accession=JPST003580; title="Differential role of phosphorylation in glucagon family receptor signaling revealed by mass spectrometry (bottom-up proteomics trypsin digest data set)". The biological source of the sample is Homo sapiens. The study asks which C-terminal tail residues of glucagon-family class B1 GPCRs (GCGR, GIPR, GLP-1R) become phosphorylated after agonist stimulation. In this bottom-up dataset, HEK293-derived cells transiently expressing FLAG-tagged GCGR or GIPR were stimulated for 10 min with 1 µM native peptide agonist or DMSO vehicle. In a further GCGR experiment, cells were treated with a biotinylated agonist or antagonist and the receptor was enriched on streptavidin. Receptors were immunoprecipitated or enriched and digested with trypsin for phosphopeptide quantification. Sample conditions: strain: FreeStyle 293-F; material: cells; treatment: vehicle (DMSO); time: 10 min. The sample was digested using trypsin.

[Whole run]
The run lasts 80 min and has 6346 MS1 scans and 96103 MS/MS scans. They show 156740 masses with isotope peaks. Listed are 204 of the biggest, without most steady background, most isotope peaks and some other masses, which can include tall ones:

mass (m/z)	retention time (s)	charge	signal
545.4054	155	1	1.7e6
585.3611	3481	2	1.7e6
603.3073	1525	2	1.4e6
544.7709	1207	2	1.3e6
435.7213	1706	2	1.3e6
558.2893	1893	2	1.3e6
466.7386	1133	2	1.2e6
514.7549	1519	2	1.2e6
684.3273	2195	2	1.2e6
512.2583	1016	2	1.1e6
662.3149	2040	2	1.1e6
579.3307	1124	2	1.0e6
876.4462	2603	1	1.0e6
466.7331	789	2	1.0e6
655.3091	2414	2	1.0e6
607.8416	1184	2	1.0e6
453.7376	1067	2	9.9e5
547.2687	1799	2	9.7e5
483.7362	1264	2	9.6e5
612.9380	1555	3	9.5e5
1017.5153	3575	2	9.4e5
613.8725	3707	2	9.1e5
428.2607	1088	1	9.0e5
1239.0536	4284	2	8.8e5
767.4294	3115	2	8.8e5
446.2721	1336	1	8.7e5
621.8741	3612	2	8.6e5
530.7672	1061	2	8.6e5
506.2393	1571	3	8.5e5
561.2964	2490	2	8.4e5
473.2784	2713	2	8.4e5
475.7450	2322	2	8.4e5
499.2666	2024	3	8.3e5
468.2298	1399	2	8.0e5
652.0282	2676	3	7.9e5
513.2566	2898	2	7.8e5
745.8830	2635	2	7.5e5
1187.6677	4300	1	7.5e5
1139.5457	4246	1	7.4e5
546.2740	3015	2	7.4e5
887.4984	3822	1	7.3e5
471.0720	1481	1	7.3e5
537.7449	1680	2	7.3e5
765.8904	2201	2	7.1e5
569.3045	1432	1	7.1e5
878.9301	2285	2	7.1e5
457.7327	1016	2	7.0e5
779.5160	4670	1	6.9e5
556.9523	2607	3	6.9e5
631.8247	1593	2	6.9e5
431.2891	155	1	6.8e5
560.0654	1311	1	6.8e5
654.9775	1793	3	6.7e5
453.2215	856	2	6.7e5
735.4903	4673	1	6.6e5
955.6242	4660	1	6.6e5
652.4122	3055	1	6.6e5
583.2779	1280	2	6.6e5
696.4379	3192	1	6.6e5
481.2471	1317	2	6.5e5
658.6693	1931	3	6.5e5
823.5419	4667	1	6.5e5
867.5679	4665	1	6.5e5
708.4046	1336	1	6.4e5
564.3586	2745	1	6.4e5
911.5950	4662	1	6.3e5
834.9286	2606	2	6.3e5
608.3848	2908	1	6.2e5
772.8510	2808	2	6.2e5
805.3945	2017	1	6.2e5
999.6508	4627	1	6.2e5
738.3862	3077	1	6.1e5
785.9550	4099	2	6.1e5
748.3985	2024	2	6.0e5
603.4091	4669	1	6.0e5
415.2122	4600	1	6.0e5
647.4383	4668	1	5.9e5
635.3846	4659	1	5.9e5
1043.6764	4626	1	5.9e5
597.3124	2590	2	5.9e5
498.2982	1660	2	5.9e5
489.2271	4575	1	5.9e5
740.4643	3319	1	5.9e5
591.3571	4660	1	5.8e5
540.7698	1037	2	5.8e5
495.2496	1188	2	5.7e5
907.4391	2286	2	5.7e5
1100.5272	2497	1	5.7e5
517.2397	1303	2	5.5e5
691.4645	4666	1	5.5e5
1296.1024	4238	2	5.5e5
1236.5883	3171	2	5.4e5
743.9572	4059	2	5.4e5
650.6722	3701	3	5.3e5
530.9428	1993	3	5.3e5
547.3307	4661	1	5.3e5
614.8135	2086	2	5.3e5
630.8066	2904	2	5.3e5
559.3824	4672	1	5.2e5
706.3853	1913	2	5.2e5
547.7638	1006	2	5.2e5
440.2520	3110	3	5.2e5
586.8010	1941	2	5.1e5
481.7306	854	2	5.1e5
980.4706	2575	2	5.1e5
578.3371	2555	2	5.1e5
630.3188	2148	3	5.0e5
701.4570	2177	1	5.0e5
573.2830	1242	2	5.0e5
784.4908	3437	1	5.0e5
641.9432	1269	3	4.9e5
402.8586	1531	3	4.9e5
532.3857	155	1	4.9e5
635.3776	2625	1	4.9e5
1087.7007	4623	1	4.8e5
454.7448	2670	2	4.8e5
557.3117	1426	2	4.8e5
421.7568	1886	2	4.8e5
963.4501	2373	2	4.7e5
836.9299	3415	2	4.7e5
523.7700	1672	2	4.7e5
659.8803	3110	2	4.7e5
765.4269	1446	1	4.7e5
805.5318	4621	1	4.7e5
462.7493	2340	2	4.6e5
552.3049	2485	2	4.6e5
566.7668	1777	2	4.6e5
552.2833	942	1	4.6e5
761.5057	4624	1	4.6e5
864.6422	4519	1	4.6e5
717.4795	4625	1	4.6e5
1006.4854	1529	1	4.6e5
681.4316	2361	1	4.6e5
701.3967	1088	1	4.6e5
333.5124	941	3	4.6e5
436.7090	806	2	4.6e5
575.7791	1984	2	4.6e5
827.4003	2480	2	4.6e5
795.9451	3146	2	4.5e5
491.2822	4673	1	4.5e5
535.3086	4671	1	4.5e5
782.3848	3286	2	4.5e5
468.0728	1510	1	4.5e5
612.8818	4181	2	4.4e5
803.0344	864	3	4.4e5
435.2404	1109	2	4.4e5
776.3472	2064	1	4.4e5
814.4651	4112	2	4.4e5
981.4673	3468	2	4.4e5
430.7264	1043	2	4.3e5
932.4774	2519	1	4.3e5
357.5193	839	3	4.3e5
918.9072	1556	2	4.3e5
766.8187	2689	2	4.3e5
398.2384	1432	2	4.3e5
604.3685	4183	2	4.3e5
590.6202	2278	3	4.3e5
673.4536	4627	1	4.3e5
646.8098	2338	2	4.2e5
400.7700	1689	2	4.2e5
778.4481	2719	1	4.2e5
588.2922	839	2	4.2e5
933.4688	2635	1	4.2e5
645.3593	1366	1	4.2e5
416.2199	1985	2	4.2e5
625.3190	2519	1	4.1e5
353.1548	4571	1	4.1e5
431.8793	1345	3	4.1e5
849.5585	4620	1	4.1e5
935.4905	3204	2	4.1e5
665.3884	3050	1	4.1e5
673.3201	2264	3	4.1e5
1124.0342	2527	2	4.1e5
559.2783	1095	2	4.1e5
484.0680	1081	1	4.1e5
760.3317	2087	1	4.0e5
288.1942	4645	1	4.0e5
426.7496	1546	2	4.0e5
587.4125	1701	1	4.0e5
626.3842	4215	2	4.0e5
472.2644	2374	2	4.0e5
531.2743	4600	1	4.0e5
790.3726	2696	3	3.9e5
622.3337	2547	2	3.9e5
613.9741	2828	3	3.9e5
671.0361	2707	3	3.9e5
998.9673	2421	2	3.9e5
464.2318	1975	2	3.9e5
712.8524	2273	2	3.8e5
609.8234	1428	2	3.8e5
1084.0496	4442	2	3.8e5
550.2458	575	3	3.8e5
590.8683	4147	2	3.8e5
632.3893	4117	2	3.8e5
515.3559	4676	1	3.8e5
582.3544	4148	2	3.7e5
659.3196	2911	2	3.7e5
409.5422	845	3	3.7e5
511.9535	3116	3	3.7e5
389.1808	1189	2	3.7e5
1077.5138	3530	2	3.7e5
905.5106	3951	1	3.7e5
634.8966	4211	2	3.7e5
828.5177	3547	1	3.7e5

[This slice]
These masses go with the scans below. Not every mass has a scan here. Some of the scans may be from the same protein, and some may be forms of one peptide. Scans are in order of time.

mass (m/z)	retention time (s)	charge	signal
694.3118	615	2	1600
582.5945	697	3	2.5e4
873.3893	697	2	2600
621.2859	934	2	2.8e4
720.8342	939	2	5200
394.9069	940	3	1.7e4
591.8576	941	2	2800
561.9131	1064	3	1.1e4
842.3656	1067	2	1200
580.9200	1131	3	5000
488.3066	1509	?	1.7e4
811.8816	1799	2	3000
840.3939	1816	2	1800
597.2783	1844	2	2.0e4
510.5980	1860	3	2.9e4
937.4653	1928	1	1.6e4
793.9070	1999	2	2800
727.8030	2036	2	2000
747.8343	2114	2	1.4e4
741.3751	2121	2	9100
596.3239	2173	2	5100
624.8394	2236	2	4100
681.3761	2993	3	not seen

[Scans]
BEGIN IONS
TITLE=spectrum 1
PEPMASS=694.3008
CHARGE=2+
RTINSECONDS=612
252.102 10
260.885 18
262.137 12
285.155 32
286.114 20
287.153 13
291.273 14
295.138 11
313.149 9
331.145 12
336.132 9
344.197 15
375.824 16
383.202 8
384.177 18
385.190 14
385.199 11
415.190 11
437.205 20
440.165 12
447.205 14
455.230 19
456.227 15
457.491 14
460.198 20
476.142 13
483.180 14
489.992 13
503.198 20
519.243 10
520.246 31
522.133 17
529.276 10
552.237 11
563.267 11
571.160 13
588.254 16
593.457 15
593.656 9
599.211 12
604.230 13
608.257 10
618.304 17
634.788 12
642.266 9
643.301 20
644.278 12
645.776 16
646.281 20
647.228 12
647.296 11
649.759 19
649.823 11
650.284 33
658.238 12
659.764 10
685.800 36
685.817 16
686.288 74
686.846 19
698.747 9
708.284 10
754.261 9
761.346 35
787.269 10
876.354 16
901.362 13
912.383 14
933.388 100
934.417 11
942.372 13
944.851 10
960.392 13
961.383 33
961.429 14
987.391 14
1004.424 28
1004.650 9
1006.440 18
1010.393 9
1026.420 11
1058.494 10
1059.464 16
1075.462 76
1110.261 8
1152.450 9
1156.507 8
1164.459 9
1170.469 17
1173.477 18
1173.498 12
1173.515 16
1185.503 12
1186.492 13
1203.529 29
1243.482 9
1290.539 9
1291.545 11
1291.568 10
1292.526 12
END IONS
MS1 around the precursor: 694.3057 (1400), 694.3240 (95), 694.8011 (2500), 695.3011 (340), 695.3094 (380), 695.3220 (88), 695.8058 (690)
First choice: PSQAAGDNQGDEAK, probability 0.90
Fragment matches: {"519.24": "y5", "647.30": "y6", "761.35": "y7", "876.35": "y8", "933.39": "y9", "1004.42": "y10", "1075.46": "y11", "1203.53": "y12", "1290.54": "y13", "645.78": "y13++", "313.15": "b3", "455.23": "b5", "1170.47": "b12", "987.39": "y10-NH3", "1185.50": "y12-H2O", "1186.49": "y12-NH3", "295.14": "b3-H2O", "1152.45": "b12-H2O", "285.16": "a3", "685.80": "p-NH3++", "646.28": "y13++ iso1", "1291.55": "y13 iso1"}

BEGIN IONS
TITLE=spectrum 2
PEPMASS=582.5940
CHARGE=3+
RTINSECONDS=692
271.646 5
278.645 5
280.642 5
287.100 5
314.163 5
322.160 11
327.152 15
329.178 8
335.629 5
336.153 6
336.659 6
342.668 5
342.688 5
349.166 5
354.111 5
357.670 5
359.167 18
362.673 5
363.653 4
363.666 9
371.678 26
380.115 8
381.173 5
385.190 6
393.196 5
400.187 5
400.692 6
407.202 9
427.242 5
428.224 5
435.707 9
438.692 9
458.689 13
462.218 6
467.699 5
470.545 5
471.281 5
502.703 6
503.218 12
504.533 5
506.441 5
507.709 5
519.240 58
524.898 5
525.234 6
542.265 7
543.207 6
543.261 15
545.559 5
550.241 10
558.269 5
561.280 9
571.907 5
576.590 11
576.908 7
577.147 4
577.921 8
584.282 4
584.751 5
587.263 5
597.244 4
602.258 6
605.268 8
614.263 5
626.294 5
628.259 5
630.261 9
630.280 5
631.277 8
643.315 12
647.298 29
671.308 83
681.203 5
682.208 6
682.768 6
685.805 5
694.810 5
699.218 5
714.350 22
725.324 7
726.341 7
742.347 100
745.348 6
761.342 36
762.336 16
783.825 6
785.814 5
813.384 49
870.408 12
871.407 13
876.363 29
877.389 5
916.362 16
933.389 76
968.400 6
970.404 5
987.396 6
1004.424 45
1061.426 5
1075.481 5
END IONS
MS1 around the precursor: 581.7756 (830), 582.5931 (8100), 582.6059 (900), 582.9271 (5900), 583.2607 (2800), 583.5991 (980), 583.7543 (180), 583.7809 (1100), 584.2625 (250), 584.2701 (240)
Relative to scan 1, the neutral mass is about 358.17 Da heavier. The peaks in common include that scan's y5, y6, y7, y8, y9 and y10. Shifted by that mass: scan 1's b3 to 671.31 (b6 here).
First choice: DSRPSQAAGDNQGDEAK, probability 0.99
Fragment matches: {"462.22": "y4", "519.24": "y5", "647.30": "y6", "761.34": "y7", "381.17": "y7++", "876.36": "y8", "438.69": "y8++", "933.39": "y9", "1004.42": "y10", "602.26": "y12++", "359.17": "b3", "671.31": "b6", "336.15": "b6++", "742.35": "b7", "371.68": "b7++", "813.38": "b8", "407.20": "b8++", "870.41": "b9", "435.71": "b9++", "550.24": "b11++", "614.26": "b12++", "329.18": "y3-H2O", "630.28": "y6-NH3", "916.36": "y9-NH3", "458.69": "y9-NH3++", "987.40": "y10-NH3", "685.81": "y14-NH3++", "525.23": "b5-H2O", "327.15": "b6-H2O++", "725.32": "b7-NH3", "362.67": "b7-H2O++", "968.40": "b10-NH3", "605.27": "b12-H2O++", "643.32": "a6", "714.35": "a7", "576.59": "p-H2O+++", "576.91": "p-NH3+++", "287.10": "internal GDN", "428.22": "internal SRPS", "871.41": "b9 iso1"}

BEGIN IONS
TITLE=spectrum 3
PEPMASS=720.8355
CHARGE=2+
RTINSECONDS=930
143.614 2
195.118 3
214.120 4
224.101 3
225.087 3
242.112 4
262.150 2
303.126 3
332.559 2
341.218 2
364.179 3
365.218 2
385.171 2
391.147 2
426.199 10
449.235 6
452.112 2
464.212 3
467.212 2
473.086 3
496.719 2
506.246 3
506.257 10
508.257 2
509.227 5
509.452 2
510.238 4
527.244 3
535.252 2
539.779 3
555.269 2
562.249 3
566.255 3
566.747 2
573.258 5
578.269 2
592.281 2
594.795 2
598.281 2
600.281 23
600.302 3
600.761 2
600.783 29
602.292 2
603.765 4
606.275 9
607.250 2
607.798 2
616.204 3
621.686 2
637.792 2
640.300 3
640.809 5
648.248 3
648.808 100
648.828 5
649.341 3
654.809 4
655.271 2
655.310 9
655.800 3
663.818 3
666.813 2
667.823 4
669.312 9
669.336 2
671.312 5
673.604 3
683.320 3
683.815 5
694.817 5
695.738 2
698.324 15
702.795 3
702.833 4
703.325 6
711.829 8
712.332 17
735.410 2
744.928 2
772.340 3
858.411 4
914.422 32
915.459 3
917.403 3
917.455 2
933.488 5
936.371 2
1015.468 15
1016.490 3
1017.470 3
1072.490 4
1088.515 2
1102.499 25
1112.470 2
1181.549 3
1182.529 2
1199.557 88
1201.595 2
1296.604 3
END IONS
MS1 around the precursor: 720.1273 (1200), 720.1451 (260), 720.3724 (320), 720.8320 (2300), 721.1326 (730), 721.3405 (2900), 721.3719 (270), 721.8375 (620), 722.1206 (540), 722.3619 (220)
First choice: [Carbamidomethyl]-SPPSTGSTYGSSQK, probability 0.85
Fragment matches: {"449.24": "y4", "506.26": "y5", "669.31": "y6", "914.42": "y9", "1015.47": "y10", "1102.50": "y11", "1199.56": "y12", "600.28": "y12++", "1296.60": "y13", "648.81": "y13++", "242.11": "b2", "426.20": "b4", "527.24": "b5", "772.34": "b8", "1181.55": "y12-H2O", "1182.53": "y12-NH3", "640.30": "y13-NH3++", "224.10": "b2-H2O", "566.26": "b6-H2O", "917.40": "b9-H2O", "214.12": "a2", "711.83": "p-H2O++", "600.78": "y12++ iso1"}

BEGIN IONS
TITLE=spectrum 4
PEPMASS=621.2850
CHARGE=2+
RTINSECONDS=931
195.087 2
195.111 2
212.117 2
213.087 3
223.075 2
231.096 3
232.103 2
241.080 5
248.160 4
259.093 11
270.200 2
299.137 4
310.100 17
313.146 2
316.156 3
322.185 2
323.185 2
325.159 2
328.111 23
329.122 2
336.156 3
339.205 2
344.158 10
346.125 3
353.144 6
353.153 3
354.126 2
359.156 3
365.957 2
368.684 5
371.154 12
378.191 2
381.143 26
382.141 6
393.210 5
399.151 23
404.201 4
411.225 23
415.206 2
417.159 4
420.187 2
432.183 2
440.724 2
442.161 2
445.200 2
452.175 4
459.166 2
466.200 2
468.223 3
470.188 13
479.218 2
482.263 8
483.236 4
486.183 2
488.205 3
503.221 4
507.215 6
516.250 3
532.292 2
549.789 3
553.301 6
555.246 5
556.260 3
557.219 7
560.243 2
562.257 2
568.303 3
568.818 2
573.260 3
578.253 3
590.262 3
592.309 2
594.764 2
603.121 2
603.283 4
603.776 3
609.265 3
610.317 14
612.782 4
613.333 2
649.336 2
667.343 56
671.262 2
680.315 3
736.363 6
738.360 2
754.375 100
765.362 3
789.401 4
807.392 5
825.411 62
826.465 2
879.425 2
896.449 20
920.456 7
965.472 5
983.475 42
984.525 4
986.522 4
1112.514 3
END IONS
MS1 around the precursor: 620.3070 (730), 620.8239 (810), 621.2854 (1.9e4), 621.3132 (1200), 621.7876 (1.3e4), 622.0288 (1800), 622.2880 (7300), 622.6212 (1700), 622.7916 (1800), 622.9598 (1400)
First choice: EESAASGGAAYTK, probability 0.99
Fragment matches: {"248.16": "y2", "411.23": "y3", "482.26": "y4", "553.30": "y5", "610.32": "y6", "667.34": "y7", "754.38": "y8", "825.41": "y9", "896.45": "y10", "983.48": "y11", "1112.51": "y12", "259.09": "b2", "346.13": "b3", "417.16": "b4", "488.21": "b5", "393.21": "y3-H2O", "592.31": "y6-H2O", "649.34": "y7-H2O", "736.36": "y8-H2O", "368.68": "y8-H2O++", "807.39": "y9-H2O", "404.20": "y9-H2O++", "879.43": "y10-NH3", "965.47": "y11-H2O", "483.24": "y11-H2O++", "241.08": "b2-H2O", "328.11": "b3-H2O", "399.15": "b4-H2O", "470.19": "b5-H2O", "557.22": "b6-H2O", "671.26": "b8-H2O", "231.10": "a2", "612.78": "p-NH3++", "336.16": "internal AYT", "359.16": "internal ESAA"}

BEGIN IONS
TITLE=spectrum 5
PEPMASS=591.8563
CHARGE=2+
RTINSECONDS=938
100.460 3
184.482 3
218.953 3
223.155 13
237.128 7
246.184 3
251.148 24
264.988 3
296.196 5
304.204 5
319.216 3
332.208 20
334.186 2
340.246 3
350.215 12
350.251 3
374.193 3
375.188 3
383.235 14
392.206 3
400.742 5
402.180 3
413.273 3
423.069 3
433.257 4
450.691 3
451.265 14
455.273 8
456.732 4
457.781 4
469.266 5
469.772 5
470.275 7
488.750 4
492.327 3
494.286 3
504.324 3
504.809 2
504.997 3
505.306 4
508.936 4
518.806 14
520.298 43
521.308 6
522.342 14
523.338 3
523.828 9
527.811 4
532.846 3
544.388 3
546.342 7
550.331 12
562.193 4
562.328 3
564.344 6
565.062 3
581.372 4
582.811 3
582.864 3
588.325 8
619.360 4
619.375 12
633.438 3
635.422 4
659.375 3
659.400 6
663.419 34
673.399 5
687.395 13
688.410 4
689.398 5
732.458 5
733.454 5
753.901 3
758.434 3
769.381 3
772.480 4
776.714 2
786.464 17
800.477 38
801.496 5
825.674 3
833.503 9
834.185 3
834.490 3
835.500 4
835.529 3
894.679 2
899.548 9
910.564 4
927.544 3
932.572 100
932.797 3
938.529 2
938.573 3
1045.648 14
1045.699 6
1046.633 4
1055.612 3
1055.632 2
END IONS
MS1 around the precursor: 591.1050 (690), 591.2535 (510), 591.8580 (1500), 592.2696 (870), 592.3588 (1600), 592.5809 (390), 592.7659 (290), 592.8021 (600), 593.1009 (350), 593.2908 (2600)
First choice: HIVTIVHHVK, probability 0.99
Fragment matches: {"246.18": "y2", "383.24": "y3", "520.30": "y4", "619.36": "y5", "732.46": "y6", "833.50": "y7", "932.57": "y8", "1045.65": "y9", "523.34": "y9++", "251.15": "b2", "350.22": "b3", "451.27": "b4", "564.34": "b5", "663.42": "b6", "332.21": "b6++", "800.48": "b7", "400.74": "b7++", "469.27": "b8++", "518.81": "b9++", "457.78": "y8-H2O++", "433.26": "b4-H2O", "546.34": "b5-H2O", "223.16": "a2", "635.42": "a6", "772.48": "a7", "582.86": "p-H2O++", "374.19": "internal VHH", "413.27": "internal VTIV", "469.77": "b8++ iso1"}

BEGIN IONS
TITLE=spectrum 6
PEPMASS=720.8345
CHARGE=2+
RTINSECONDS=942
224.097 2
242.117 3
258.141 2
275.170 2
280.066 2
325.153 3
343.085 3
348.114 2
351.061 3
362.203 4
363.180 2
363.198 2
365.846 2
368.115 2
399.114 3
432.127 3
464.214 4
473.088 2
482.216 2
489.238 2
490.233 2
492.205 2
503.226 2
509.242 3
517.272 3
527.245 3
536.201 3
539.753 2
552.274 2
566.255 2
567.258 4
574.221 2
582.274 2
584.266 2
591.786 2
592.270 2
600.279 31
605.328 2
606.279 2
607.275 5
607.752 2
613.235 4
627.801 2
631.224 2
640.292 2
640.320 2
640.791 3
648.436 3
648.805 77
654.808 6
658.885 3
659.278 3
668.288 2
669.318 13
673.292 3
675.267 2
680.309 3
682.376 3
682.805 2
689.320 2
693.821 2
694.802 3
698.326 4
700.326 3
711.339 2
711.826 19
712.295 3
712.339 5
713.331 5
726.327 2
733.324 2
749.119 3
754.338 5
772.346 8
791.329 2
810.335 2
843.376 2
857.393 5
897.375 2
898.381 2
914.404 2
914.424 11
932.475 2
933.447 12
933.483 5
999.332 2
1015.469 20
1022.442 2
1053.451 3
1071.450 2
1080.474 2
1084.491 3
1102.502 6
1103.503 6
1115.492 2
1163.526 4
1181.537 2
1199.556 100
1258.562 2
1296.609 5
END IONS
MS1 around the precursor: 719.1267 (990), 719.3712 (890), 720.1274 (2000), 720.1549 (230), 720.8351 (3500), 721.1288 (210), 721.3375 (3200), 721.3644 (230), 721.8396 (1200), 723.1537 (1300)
The same precursor as scan 3 and at about the same time. Shared peaks include that scan's y6, y9, y10, y11, y12, y12++, y13 and y13++.
First choice: [Carbamidomethyl]-SPPSTGSTYGSSQK, probability 0.85
Fragment matches: {"275.17": "y2", "362.20": "y3", "669.32": "y6", "857.39": "y8", "914.42": "y9", "1015.47": "y10", "1102.50": "y11", "1199.56": "y12", "600.28": "y12++", "1296.61": "y13", "648.81": "y13++", "242.12": "b2", "527.25": "b5", "584.27": "b6", "772.35": "b8", "258.14": "y2-NH3", "1084.49": "y11-H2O", "1181.54": "y12-H2O", "640.29": "y13-NH3++", "509.24": "b5-H2O", "566.26": "b6-H2O", "754.34": "b8-H2O", "711.83": "p-H2O++", "640.79": "y13-NH3++ iso1", "1103.50": "y11 iso1"}

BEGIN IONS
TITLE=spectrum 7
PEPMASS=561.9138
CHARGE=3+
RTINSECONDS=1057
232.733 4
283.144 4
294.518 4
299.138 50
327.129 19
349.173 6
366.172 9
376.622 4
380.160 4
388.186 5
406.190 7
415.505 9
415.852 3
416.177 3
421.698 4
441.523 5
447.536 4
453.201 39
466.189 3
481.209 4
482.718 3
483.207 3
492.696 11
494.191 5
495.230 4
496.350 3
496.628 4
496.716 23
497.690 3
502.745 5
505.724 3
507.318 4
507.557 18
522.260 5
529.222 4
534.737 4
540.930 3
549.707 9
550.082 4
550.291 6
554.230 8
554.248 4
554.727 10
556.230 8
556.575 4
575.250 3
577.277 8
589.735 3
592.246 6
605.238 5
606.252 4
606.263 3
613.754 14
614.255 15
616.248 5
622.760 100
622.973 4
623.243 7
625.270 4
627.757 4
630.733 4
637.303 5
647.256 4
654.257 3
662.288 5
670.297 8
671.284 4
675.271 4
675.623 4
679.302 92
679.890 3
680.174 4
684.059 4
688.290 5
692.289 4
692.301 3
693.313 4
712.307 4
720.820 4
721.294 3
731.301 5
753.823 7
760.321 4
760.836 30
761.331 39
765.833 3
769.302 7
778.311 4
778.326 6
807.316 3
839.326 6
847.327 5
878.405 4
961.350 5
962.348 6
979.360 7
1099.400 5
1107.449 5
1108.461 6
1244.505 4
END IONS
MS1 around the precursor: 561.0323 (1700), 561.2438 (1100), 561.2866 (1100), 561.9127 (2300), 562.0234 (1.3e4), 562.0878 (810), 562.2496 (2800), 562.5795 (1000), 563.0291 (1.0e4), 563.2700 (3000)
First choice: YYLHDDREGEGSDK, probability 0.99
Fragment matches: {"349.17": "y3", "406.19": "y4", "592.25": "y6", "721.29": "y7", "496.72": "y9++", "1107.45": "y10", "554.23": "y10++", "1244.51": "y11", "622.76": "y11++", "415.51": "y11+++", "679.30": "y12++", "453.20": "y12+++", "760.84": "y13++", "507.56": "y13+++", "327.13": "b2", "577.28": "b4", "692.30": "b5", "807.32": "b6", "575.25": "b9++", "769.30": "b13++", "388.19": "y4-H2O", "613.75": "y11-H2O++", "614.26": "y11-NH3++", "670.30": "y12-H2O++", "760.32": "b13-H2O++", "299.14": "a2", "556.23": "p-NH3+++", "554.73": "y10++ iso1", "761.33": "y13++ iso1"}

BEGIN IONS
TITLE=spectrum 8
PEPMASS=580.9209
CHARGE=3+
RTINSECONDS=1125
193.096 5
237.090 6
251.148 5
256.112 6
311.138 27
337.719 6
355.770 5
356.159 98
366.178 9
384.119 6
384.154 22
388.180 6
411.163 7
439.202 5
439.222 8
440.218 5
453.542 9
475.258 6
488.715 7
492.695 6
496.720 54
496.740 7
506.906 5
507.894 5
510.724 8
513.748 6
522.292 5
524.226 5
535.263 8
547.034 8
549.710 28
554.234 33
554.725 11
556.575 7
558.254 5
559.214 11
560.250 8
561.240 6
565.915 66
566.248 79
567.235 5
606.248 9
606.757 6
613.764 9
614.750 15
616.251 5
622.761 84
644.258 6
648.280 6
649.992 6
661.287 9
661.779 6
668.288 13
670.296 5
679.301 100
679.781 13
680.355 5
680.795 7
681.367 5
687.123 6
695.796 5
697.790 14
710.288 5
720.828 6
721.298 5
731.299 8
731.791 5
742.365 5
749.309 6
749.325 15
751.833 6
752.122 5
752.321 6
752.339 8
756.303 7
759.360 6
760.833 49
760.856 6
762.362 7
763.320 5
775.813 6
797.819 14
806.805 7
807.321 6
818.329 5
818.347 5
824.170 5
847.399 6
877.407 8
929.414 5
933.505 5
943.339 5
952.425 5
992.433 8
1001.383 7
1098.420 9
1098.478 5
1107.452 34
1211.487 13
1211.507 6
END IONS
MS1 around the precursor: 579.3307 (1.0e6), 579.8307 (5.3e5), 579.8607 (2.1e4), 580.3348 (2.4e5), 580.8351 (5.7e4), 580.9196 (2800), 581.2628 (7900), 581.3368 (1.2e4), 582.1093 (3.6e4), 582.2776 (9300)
Compared with scan 7, this peptide measures about 57.02 Da heavier. The peaks in common include that scan's y7, y9++, y10, y10++, y11++, y12++ and y13++. Shifted by that mass, divided by the ion's charge: scan 7's b2 to 384.15, b5 to 749.33, b13++ to 797.82.
First choice: [Carbamidomethyl]-YYLHDDREGEGSDK, probability 0.80
Fragment matches: {"721.30": "y7", "877.41": "y8", "439.20": "y8++", "992.43": "y9", "496.72": "y9++", "1107.45": "y10", "554.23": "y10++", "622.76": "y11++", "679.30": "y12++", "760.83": "y13++", "384.15": "b2", "749.33": "b5", "510.72": "b7++", "668.29": "b10++", "797.82": "b13++", "388.18": "y4-H2O", "613.76": "y11-H2O++", "670.30": "y12-H2O++", "751.83": "y13-H2O++", "752.32": "y13-NH3++", "566.25": "b8-H2O++", "731.30": "b12-H2O++", "731.79": "b12-NH3++", "193.10": "a1", "356.16": "a2", "251.15": "internal LH", "366.18": "internal LHD", "752.34": "y13-H2O++ iso1"}

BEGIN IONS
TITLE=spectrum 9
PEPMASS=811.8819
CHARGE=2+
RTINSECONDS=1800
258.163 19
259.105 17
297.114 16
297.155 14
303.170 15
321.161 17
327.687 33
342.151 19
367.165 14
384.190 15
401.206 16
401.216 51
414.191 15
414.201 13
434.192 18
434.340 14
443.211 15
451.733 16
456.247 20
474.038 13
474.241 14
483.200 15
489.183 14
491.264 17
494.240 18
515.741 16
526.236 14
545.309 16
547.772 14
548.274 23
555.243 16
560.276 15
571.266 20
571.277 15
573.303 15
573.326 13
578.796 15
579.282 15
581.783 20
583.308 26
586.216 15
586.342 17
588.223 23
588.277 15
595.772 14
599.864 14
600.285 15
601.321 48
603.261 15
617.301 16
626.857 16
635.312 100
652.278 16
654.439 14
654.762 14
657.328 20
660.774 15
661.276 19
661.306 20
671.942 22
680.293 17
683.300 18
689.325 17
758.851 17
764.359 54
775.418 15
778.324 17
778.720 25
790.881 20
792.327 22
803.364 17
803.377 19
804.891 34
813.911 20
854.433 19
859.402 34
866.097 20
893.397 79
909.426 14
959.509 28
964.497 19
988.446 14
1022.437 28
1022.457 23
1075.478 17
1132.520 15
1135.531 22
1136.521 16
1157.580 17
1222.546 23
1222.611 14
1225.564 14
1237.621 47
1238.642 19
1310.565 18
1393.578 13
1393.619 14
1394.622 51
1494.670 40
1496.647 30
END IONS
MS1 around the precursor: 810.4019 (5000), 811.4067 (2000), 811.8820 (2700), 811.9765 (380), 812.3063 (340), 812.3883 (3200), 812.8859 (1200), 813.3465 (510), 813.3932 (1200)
First choice: KTEELEEESFPER, probability 0.99
Fragment matches: {"401.22": "y3", "548.27": "y4", "635.31": "y5", "764.36": "y6", "893.40": "y7", "1022.44": "y8", "1135.53": "y9", "1393.62": "y11", "1494.67": "y12", "601.32": "b5", "859.40": "b7", "988.45": "b8", "1075.48": "b9", "1222.55": "b10", "384.19": "y3-NH3", "617.30": "y5-H2O", "583.31": "b5-H2O", "603.26": "b10-NH3++", "573.33": "a5", "803.36": "p-NH3++"}

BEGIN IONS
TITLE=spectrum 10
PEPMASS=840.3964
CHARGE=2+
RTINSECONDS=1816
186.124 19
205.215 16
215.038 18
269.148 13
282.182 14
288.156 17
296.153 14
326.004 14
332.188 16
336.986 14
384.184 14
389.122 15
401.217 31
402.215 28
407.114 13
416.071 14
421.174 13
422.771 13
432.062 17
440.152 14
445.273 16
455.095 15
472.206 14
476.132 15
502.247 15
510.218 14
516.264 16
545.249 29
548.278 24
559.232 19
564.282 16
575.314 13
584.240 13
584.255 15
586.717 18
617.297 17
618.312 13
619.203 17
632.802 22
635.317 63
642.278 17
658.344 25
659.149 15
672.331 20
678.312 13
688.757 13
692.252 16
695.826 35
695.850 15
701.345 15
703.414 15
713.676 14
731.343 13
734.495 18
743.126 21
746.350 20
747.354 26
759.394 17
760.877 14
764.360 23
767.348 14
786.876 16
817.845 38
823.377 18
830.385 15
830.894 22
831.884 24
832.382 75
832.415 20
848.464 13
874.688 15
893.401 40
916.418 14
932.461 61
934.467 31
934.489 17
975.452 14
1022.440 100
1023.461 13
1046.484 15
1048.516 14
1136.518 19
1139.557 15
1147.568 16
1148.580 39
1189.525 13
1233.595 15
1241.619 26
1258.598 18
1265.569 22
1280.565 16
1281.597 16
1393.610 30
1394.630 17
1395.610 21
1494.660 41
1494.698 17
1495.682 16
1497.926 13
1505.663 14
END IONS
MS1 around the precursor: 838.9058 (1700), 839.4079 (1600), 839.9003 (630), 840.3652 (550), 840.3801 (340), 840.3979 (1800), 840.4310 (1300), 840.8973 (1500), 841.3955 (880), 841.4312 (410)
Relative to scan 9, this peptide measures about 57.03 Da heavier. Recurring here: that scan's y3, y4, y5, y6, y7, y8, y11 and y12. Shifted by that mass: scan 9's b5 to 658.34, b7 to 916.42.
First choice: [Carbamidomethyl]-KTEELEEESFPER, probability 0.75; else K[Carbamidomethyl]TEELEEESFPER, probability 0.15
The doubt is over which residue is modified.
Fragment matches for the first candidate: {"401.22": "y3", "548.28": "y4", "635.32": "y5", "764.36": "y6", "893.40": "y7", "1022.44": "y8", "1393.61": "y11", "1494.66": "y12", "186.12": "b1", "545.25": "b4", "658.34": "b5", "916.42": "b7", "1505.66": "b12", "384.18": "y3-NH3", "617.30": "y5-H2O", "746.35": "y6-H2O", "831.88": "p-NH3++"}

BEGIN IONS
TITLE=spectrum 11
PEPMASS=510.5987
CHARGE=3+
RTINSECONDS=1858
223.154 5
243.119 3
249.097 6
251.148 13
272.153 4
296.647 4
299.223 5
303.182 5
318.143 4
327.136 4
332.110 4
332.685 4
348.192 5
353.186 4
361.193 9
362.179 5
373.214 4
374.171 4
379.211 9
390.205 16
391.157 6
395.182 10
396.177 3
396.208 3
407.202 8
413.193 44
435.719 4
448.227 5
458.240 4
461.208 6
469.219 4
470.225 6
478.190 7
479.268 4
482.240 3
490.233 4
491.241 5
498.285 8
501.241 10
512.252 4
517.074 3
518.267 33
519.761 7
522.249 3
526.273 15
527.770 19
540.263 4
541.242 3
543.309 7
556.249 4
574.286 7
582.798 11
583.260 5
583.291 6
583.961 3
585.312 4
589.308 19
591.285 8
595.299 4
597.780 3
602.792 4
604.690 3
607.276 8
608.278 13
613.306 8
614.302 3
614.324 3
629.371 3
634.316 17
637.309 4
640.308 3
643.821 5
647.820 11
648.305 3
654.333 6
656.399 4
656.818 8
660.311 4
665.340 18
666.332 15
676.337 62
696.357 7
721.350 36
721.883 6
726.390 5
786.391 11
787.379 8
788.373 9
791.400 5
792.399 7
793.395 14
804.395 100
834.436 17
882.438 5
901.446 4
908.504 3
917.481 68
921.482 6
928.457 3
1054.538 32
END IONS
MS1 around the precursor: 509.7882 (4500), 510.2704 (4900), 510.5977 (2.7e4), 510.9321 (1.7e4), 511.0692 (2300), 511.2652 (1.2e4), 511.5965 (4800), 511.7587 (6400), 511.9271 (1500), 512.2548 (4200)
First choice: SIFQHIQSAQSQR, probability 0.99
Fragment matches: {"303.18": "y2", "390.21": "y3", "518.27": "y4", "589.31": "y5", "676.34": "y6", "804.40": "y7", "917.48": "y8", "1054.54": "y9", "527.77": "y9++", "665.34": "y11++", "721.88": "y12++", "348.19": "b3", "613.31": "b5", "726.39": "b6", "614.30": "b11++", "501.24": "y4-NH3", "786.39": "y7-H2O", "787.38": "y7-NH3", "582.80": "y10-H2O++", "583.29": "y10-NH3++", "656.82": "y11-NH3++", "458.24": "b4-H2O", "595.30": "b5-H2O", "585.31": "a5", "223.15": "internal HI-CO", "251.15": "internal HI", "379.21": "internal QHI", "413.19": "internal FQH", "526.27": "internal IFQH"}

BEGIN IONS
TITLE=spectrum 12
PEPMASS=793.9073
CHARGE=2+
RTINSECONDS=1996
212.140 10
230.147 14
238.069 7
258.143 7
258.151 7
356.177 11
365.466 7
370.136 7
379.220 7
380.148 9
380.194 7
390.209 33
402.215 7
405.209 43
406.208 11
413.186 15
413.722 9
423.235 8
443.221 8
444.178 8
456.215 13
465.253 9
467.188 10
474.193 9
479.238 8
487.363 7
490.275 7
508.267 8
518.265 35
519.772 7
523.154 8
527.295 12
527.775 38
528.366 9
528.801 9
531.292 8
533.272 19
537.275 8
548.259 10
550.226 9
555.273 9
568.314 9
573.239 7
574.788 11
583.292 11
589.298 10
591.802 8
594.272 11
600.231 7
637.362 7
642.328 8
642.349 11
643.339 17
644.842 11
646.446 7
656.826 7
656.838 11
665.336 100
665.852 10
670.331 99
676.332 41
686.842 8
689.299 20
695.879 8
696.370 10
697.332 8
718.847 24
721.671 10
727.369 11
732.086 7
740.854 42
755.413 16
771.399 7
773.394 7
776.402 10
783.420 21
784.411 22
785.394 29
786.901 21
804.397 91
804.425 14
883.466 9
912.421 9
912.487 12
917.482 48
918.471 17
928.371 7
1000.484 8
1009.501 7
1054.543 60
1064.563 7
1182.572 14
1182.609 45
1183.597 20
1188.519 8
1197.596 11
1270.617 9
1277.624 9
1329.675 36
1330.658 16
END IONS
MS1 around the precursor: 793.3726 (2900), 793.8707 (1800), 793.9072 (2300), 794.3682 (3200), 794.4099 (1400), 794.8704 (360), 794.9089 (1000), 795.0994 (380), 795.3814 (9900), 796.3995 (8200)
Against scan 11, this peptide measures about 57.03 Da heavier. The peaks in common include that scan's y4, y5, y6, y7, y8, y9, y9++ and y11++. Shifted by that mass: that scan's b3 to 405.21, b5 to 670.33, b6 to 783.42.
First choice: [Carbamidomethyl]-SIFQHIQSAQSQR, probability 0.75
Fragment matches: {"390.21": "y3", "518.27": "y4", "589.30": "y5", "676.33": "y6", "804.40": "y7", "917.48": "y8", "1054.54": "y9", "527.78": "y9++", "1182.61": "y10", "591.80": "y10++", "1329.68": "y11", "665.34": "y11++", "258.14": "b2", "405.21": "b3", "533.27": "b4", "670.33": "b5", "783.42": "b6", "1197.60": "b10", "583.29": "y10-NH3++", "656.83": "y11-NH3++", "230.15": "a2", "785.39": "p-NH3++"}

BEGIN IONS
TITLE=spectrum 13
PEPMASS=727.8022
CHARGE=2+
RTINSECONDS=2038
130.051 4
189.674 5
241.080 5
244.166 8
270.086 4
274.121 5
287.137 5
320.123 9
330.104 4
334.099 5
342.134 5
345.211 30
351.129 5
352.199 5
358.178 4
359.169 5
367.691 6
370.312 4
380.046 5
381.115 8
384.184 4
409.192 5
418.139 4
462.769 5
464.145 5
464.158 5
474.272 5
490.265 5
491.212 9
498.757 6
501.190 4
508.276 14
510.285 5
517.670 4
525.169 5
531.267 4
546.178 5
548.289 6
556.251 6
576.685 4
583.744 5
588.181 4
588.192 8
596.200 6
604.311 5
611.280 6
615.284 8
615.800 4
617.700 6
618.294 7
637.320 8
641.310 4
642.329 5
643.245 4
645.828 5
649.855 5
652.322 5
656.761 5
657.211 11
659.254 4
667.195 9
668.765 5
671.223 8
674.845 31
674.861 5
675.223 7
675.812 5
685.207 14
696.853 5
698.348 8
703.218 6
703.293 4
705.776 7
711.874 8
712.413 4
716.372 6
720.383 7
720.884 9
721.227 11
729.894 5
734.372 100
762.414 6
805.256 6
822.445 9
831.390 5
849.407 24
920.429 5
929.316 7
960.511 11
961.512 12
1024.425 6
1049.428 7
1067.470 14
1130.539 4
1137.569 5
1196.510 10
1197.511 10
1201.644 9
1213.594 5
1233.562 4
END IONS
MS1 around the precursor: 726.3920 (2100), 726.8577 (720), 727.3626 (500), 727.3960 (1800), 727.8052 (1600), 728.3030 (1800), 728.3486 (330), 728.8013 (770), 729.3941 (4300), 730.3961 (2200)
First choice: EEEW[Dioxidation]DPEYTPK, probability 0.90
Fragment matches: {"244.17": "y2", "345.21": "y3", "508.28": "y4", "637.32": "y5", "734.37": "y6", "367.69": "y6++", "849.41": "y7", "1067.47": "y8", "1196.51": "y9", "721.23": "b5", "490.27": "y4-H2O", "831.39": "y7-H2O", "241.08": "b2-H2O", "588.19": "b4-H2O", "703.22": "b5-H2O", "929.32": "b7-H2O", "491.21": "internal PEYT", "1197.51": "y9 iso1"}

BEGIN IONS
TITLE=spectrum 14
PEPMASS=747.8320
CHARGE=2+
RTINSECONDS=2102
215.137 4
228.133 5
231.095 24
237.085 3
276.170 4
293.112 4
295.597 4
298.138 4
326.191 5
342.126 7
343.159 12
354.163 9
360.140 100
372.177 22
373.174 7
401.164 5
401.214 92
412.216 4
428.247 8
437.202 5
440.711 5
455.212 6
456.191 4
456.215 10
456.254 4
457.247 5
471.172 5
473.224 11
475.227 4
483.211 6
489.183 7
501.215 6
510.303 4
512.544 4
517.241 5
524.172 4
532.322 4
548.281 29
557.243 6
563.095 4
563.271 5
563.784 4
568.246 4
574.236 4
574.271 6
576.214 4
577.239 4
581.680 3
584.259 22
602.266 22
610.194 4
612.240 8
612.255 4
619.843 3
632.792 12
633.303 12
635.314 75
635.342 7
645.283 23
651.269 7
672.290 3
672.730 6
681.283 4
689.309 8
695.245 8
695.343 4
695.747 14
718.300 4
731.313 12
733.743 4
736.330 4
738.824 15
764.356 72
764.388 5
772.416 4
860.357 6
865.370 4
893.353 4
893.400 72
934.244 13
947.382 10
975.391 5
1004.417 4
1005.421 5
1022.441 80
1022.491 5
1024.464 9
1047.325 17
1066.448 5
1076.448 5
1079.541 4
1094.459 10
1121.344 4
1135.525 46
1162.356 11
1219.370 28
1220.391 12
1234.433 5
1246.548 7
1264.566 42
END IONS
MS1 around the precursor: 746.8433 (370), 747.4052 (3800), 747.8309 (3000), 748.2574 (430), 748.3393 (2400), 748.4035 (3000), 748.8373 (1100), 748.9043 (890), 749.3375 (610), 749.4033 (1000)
Compared with scan 9, this peptide measures about 128.10 Da lighter. Recurring here: that scan's y3, y4, y5, y6, y7, y8 and y9. Shifted by that mass: scan 9's b5 to 473.22 (b4 here), b7 to 731.31 (b6 here), b8 to 860.36 (b7 here), b9 to 947.38 (b8 here), b10 to 1094.46 (b9 here).
First choice: TEELEEESFPER, probability 0.99
Fragment matches: {"401.21": "y3", "548.28": "y4", "635.31": "y5", "764.36": "y6", "893.40": "y7", "1022.44": "y8", "1135.53": "y9", "1264.57": "y10", "632.79": "y10++", "231.10": "b2", "360.14": "b3", "473.22": "b4", "602.27": "b5", "731.31": "b6", "860.36": "b7", "947.38": "b8", "1094.46": "b9", "1005.42": "y8-NH3", "1246.55": "y10-H2O", "342.13": "b3-H2O", "455.21": "b4-H2O", "584.26": "b5-H2O", "1076.45": "b9-H2O", "574.27": "a5", "738.82": "p-H2O++", "354.16": "internal EEL-H2O", "372.18": "internal EEL", "501.22": "internal EELE"}

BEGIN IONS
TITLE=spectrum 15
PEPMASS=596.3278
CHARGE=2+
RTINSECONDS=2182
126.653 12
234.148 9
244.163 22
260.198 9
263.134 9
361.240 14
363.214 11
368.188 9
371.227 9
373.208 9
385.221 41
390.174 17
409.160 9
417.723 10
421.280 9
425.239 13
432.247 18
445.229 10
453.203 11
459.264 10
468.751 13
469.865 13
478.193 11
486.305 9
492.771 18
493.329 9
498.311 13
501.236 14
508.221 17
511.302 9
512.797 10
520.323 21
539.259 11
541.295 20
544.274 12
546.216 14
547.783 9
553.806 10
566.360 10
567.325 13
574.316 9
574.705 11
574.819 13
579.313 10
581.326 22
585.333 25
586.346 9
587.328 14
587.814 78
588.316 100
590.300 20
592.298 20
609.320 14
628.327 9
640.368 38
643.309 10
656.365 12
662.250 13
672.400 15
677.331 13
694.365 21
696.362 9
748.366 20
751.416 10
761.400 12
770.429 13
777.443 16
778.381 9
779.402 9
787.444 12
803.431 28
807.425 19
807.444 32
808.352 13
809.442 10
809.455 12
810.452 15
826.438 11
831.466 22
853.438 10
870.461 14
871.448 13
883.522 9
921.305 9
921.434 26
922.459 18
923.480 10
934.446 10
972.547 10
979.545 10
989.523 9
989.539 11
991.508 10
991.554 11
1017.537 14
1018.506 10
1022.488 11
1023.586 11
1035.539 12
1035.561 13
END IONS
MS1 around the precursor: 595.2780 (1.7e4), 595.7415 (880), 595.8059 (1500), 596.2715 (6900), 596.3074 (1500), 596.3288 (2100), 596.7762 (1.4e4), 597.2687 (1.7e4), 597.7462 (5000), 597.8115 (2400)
First choice: RIDISPSTFR, probability 0.99
Fragment matches: {"694.37": "y6", "807.44": "y7", "922.46": "y8", "1035.54": "y9", "385.22": "b3", "498.31": "b4", "585.33": "b5", "870.46": "b8", "1017.54": "b9", "590.30": "y5-NH3", "677.33": "y6-NH3", "1018.51": "y9-NH3", "368.19": "b3-NH3", "567.33": "b5-H2O", "751.42": "b7-H2O", "853.44": "b8-NH3", "989.54": "a9", "587.33": "p-H2O++", "587.81": "p-NH3++", "588.32": "p-NH3++ iso1"}
Likely also present: AGNFYVPAEPK/2 at m/z 596.81, with y3 373.21, b4 390.17, y5 541.30, y6 640.37, y7 803.43

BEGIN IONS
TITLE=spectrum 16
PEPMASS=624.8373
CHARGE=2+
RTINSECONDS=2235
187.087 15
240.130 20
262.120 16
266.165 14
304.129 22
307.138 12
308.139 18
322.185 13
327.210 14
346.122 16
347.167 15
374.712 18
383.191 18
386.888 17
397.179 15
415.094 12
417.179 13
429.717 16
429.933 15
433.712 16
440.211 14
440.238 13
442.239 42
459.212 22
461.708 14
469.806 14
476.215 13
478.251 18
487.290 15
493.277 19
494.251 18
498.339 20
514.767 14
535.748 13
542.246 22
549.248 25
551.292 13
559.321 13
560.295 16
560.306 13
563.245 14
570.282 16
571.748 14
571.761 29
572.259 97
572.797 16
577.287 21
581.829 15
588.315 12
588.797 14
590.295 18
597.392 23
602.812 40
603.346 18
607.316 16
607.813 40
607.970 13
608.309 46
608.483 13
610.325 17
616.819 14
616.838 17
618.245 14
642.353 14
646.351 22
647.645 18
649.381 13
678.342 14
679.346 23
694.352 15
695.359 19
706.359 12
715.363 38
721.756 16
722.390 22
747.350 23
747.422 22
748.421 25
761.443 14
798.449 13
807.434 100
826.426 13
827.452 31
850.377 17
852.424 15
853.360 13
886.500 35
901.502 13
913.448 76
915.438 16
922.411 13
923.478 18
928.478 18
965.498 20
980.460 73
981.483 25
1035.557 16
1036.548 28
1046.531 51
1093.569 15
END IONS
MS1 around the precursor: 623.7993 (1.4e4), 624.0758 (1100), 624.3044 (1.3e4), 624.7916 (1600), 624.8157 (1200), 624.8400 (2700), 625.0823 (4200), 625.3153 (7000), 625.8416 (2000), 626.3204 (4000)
First choice: [Carbamidomethyl]-RIDISPSTFR, probability 0.35
Fragment matches: {"322.19": "y2", "607.32": "y5", "694.35": "y6", "807.43": "y7", "1035.56": "y9", "327.21": "b2", "442.24": "b3", "642.35": "b5", "826.43": "b7", "590.30": "y5-NH3", "722.39": "b6-NH3"}

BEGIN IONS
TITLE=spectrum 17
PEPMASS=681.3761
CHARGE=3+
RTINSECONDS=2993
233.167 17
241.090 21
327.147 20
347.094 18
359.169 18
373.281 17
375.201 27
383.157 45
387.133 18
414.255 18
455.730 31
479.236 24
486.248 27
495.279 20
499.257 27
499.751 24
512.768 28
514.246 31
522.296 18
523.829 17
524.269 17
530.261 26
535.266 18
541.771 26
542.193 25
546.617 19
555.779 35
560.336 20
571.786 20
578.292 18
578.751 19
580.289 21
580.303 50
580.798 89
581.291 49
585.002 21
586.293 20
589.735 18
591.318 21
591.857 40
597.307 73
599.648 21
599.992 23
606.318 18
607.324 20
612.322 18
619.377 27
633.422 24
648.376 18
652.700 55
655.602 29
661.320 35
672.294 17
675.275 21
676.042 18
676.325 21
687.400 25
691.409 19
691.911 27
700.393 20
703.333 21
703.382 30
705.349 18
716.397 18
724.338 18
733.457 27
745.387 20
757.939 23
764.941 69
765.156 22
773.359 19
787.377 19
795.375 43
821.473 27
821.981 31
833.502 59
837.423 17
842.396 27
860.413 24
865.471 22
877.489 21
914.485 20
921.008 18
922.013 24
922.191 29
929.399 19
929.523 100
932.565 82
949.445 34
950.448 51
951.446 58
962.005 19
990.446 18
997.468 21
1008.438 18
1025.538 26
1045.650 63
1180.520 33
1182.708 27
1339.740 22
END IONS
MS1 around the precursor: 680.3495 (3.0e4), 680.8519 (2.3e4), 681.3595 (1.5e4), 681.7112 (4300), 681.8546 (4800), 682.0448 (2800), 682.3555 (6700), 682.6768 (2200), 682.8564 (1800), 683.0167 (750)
Relative to scan 5, this peptide measures about 859.41 Da heavier. The peaks in common include scan 5's y7, y8 and y9.
First choice: SPSELFAQHIVTIVHHVK, probability 0.99
Fragment matches: {"619.38": "y5", "833.50": "y7", "932.57": "y8", "1045.65": "y9", "1182.71": "y10", "591.86": "y10++", "691.41": "y12++", "764.94": "y13++", "821.47": "y14++", "929.52": "y16++", "514.25": "b5", "661.32": "b6", "860.41": "b8", "997.47": "b9", "555.78": "b10++", "877.49": "y15-NH3++", "921.01": "y16-NH3++", "383.16": "b4-H2O", "842.40": "b8-H2O", "703.38": "b13-H2O++", "691.91": "y12++ iso1", "821.98": "y14++ iso1"}

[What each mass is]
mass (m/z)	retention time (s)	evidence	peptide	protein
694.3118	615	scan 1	PSQAAGDNQGDEAK	THRAP3
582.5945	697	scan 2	DSRPSQAAGDNQGDEAK	THRAP3
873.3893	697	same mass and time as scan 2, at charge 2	DSRPSQAAGDNQGDEAK	THRAP3
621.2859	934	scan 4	EESAASGGAAYTK	THRAP3
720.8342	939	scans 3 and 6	[Carbamidomethyl]-SPPSTGSTYGSSQK	THRAP3
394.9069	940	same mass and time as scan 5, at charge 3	HIVTIVHHVK	THRAP3
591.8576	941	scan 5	HIVTIVHHVK	THRAP3
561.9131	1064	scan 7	YYLHDDREGEGSDK	THRAP3
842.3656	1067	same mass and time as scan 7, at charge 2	YYLHDDREGEGSDK	THRAP3
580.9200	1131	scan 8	[Carbamidomethyl]-YYLHDDREGEGSDK (uncertain)	THRAP3, if the peptide is right
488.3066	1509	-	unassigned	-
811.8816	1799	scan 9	KTEELEEESFPER	THRAP3
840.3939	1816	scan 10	[Carbamidomethyl]-KTEELEEESFPER (site uncertain)	THRAP3
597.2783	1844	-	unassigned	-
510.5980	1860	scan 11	SIFQHIQSAQSQR	THRAP3
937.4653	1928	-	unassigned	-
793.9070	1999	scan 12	[Carbamidomethyl]-SIFQHIQSAQSQR (uncertain)	THRAP3, if the peptide is right
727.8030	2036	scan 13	EEEW[Dioxidation]DPEYTPK	THRAP3 (or a close relative)
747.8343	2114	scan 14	TEELEEESFPER	THRAP3
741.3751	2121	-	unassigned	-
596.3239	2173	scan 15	RIDISPSTFR	THRAP3
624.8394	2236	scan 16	[Carbamidomethyl]-RIDISPSTFR (only a guess)	THRAP3, if the peptide is right
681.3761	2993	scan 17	SPSELFAQHIVTIVHHVK	THRAP3

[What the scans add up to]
- Scans 1, 2, 3, 4, 5, 6, 7, 9, 10, 11, 13, 14, 15 and 17: 12 peptides of Thyroid hormone receptor-associated protein 3 (THRAP3, Q9Y2W1). These scans cover residues 186-202, 320-346, 486-498, 609-639, 678-687, 866-876 and 880-893 of its 955 residues. 1 of the peptides could also come from a close relative. Scans 8, 12 and 16 may belong here too.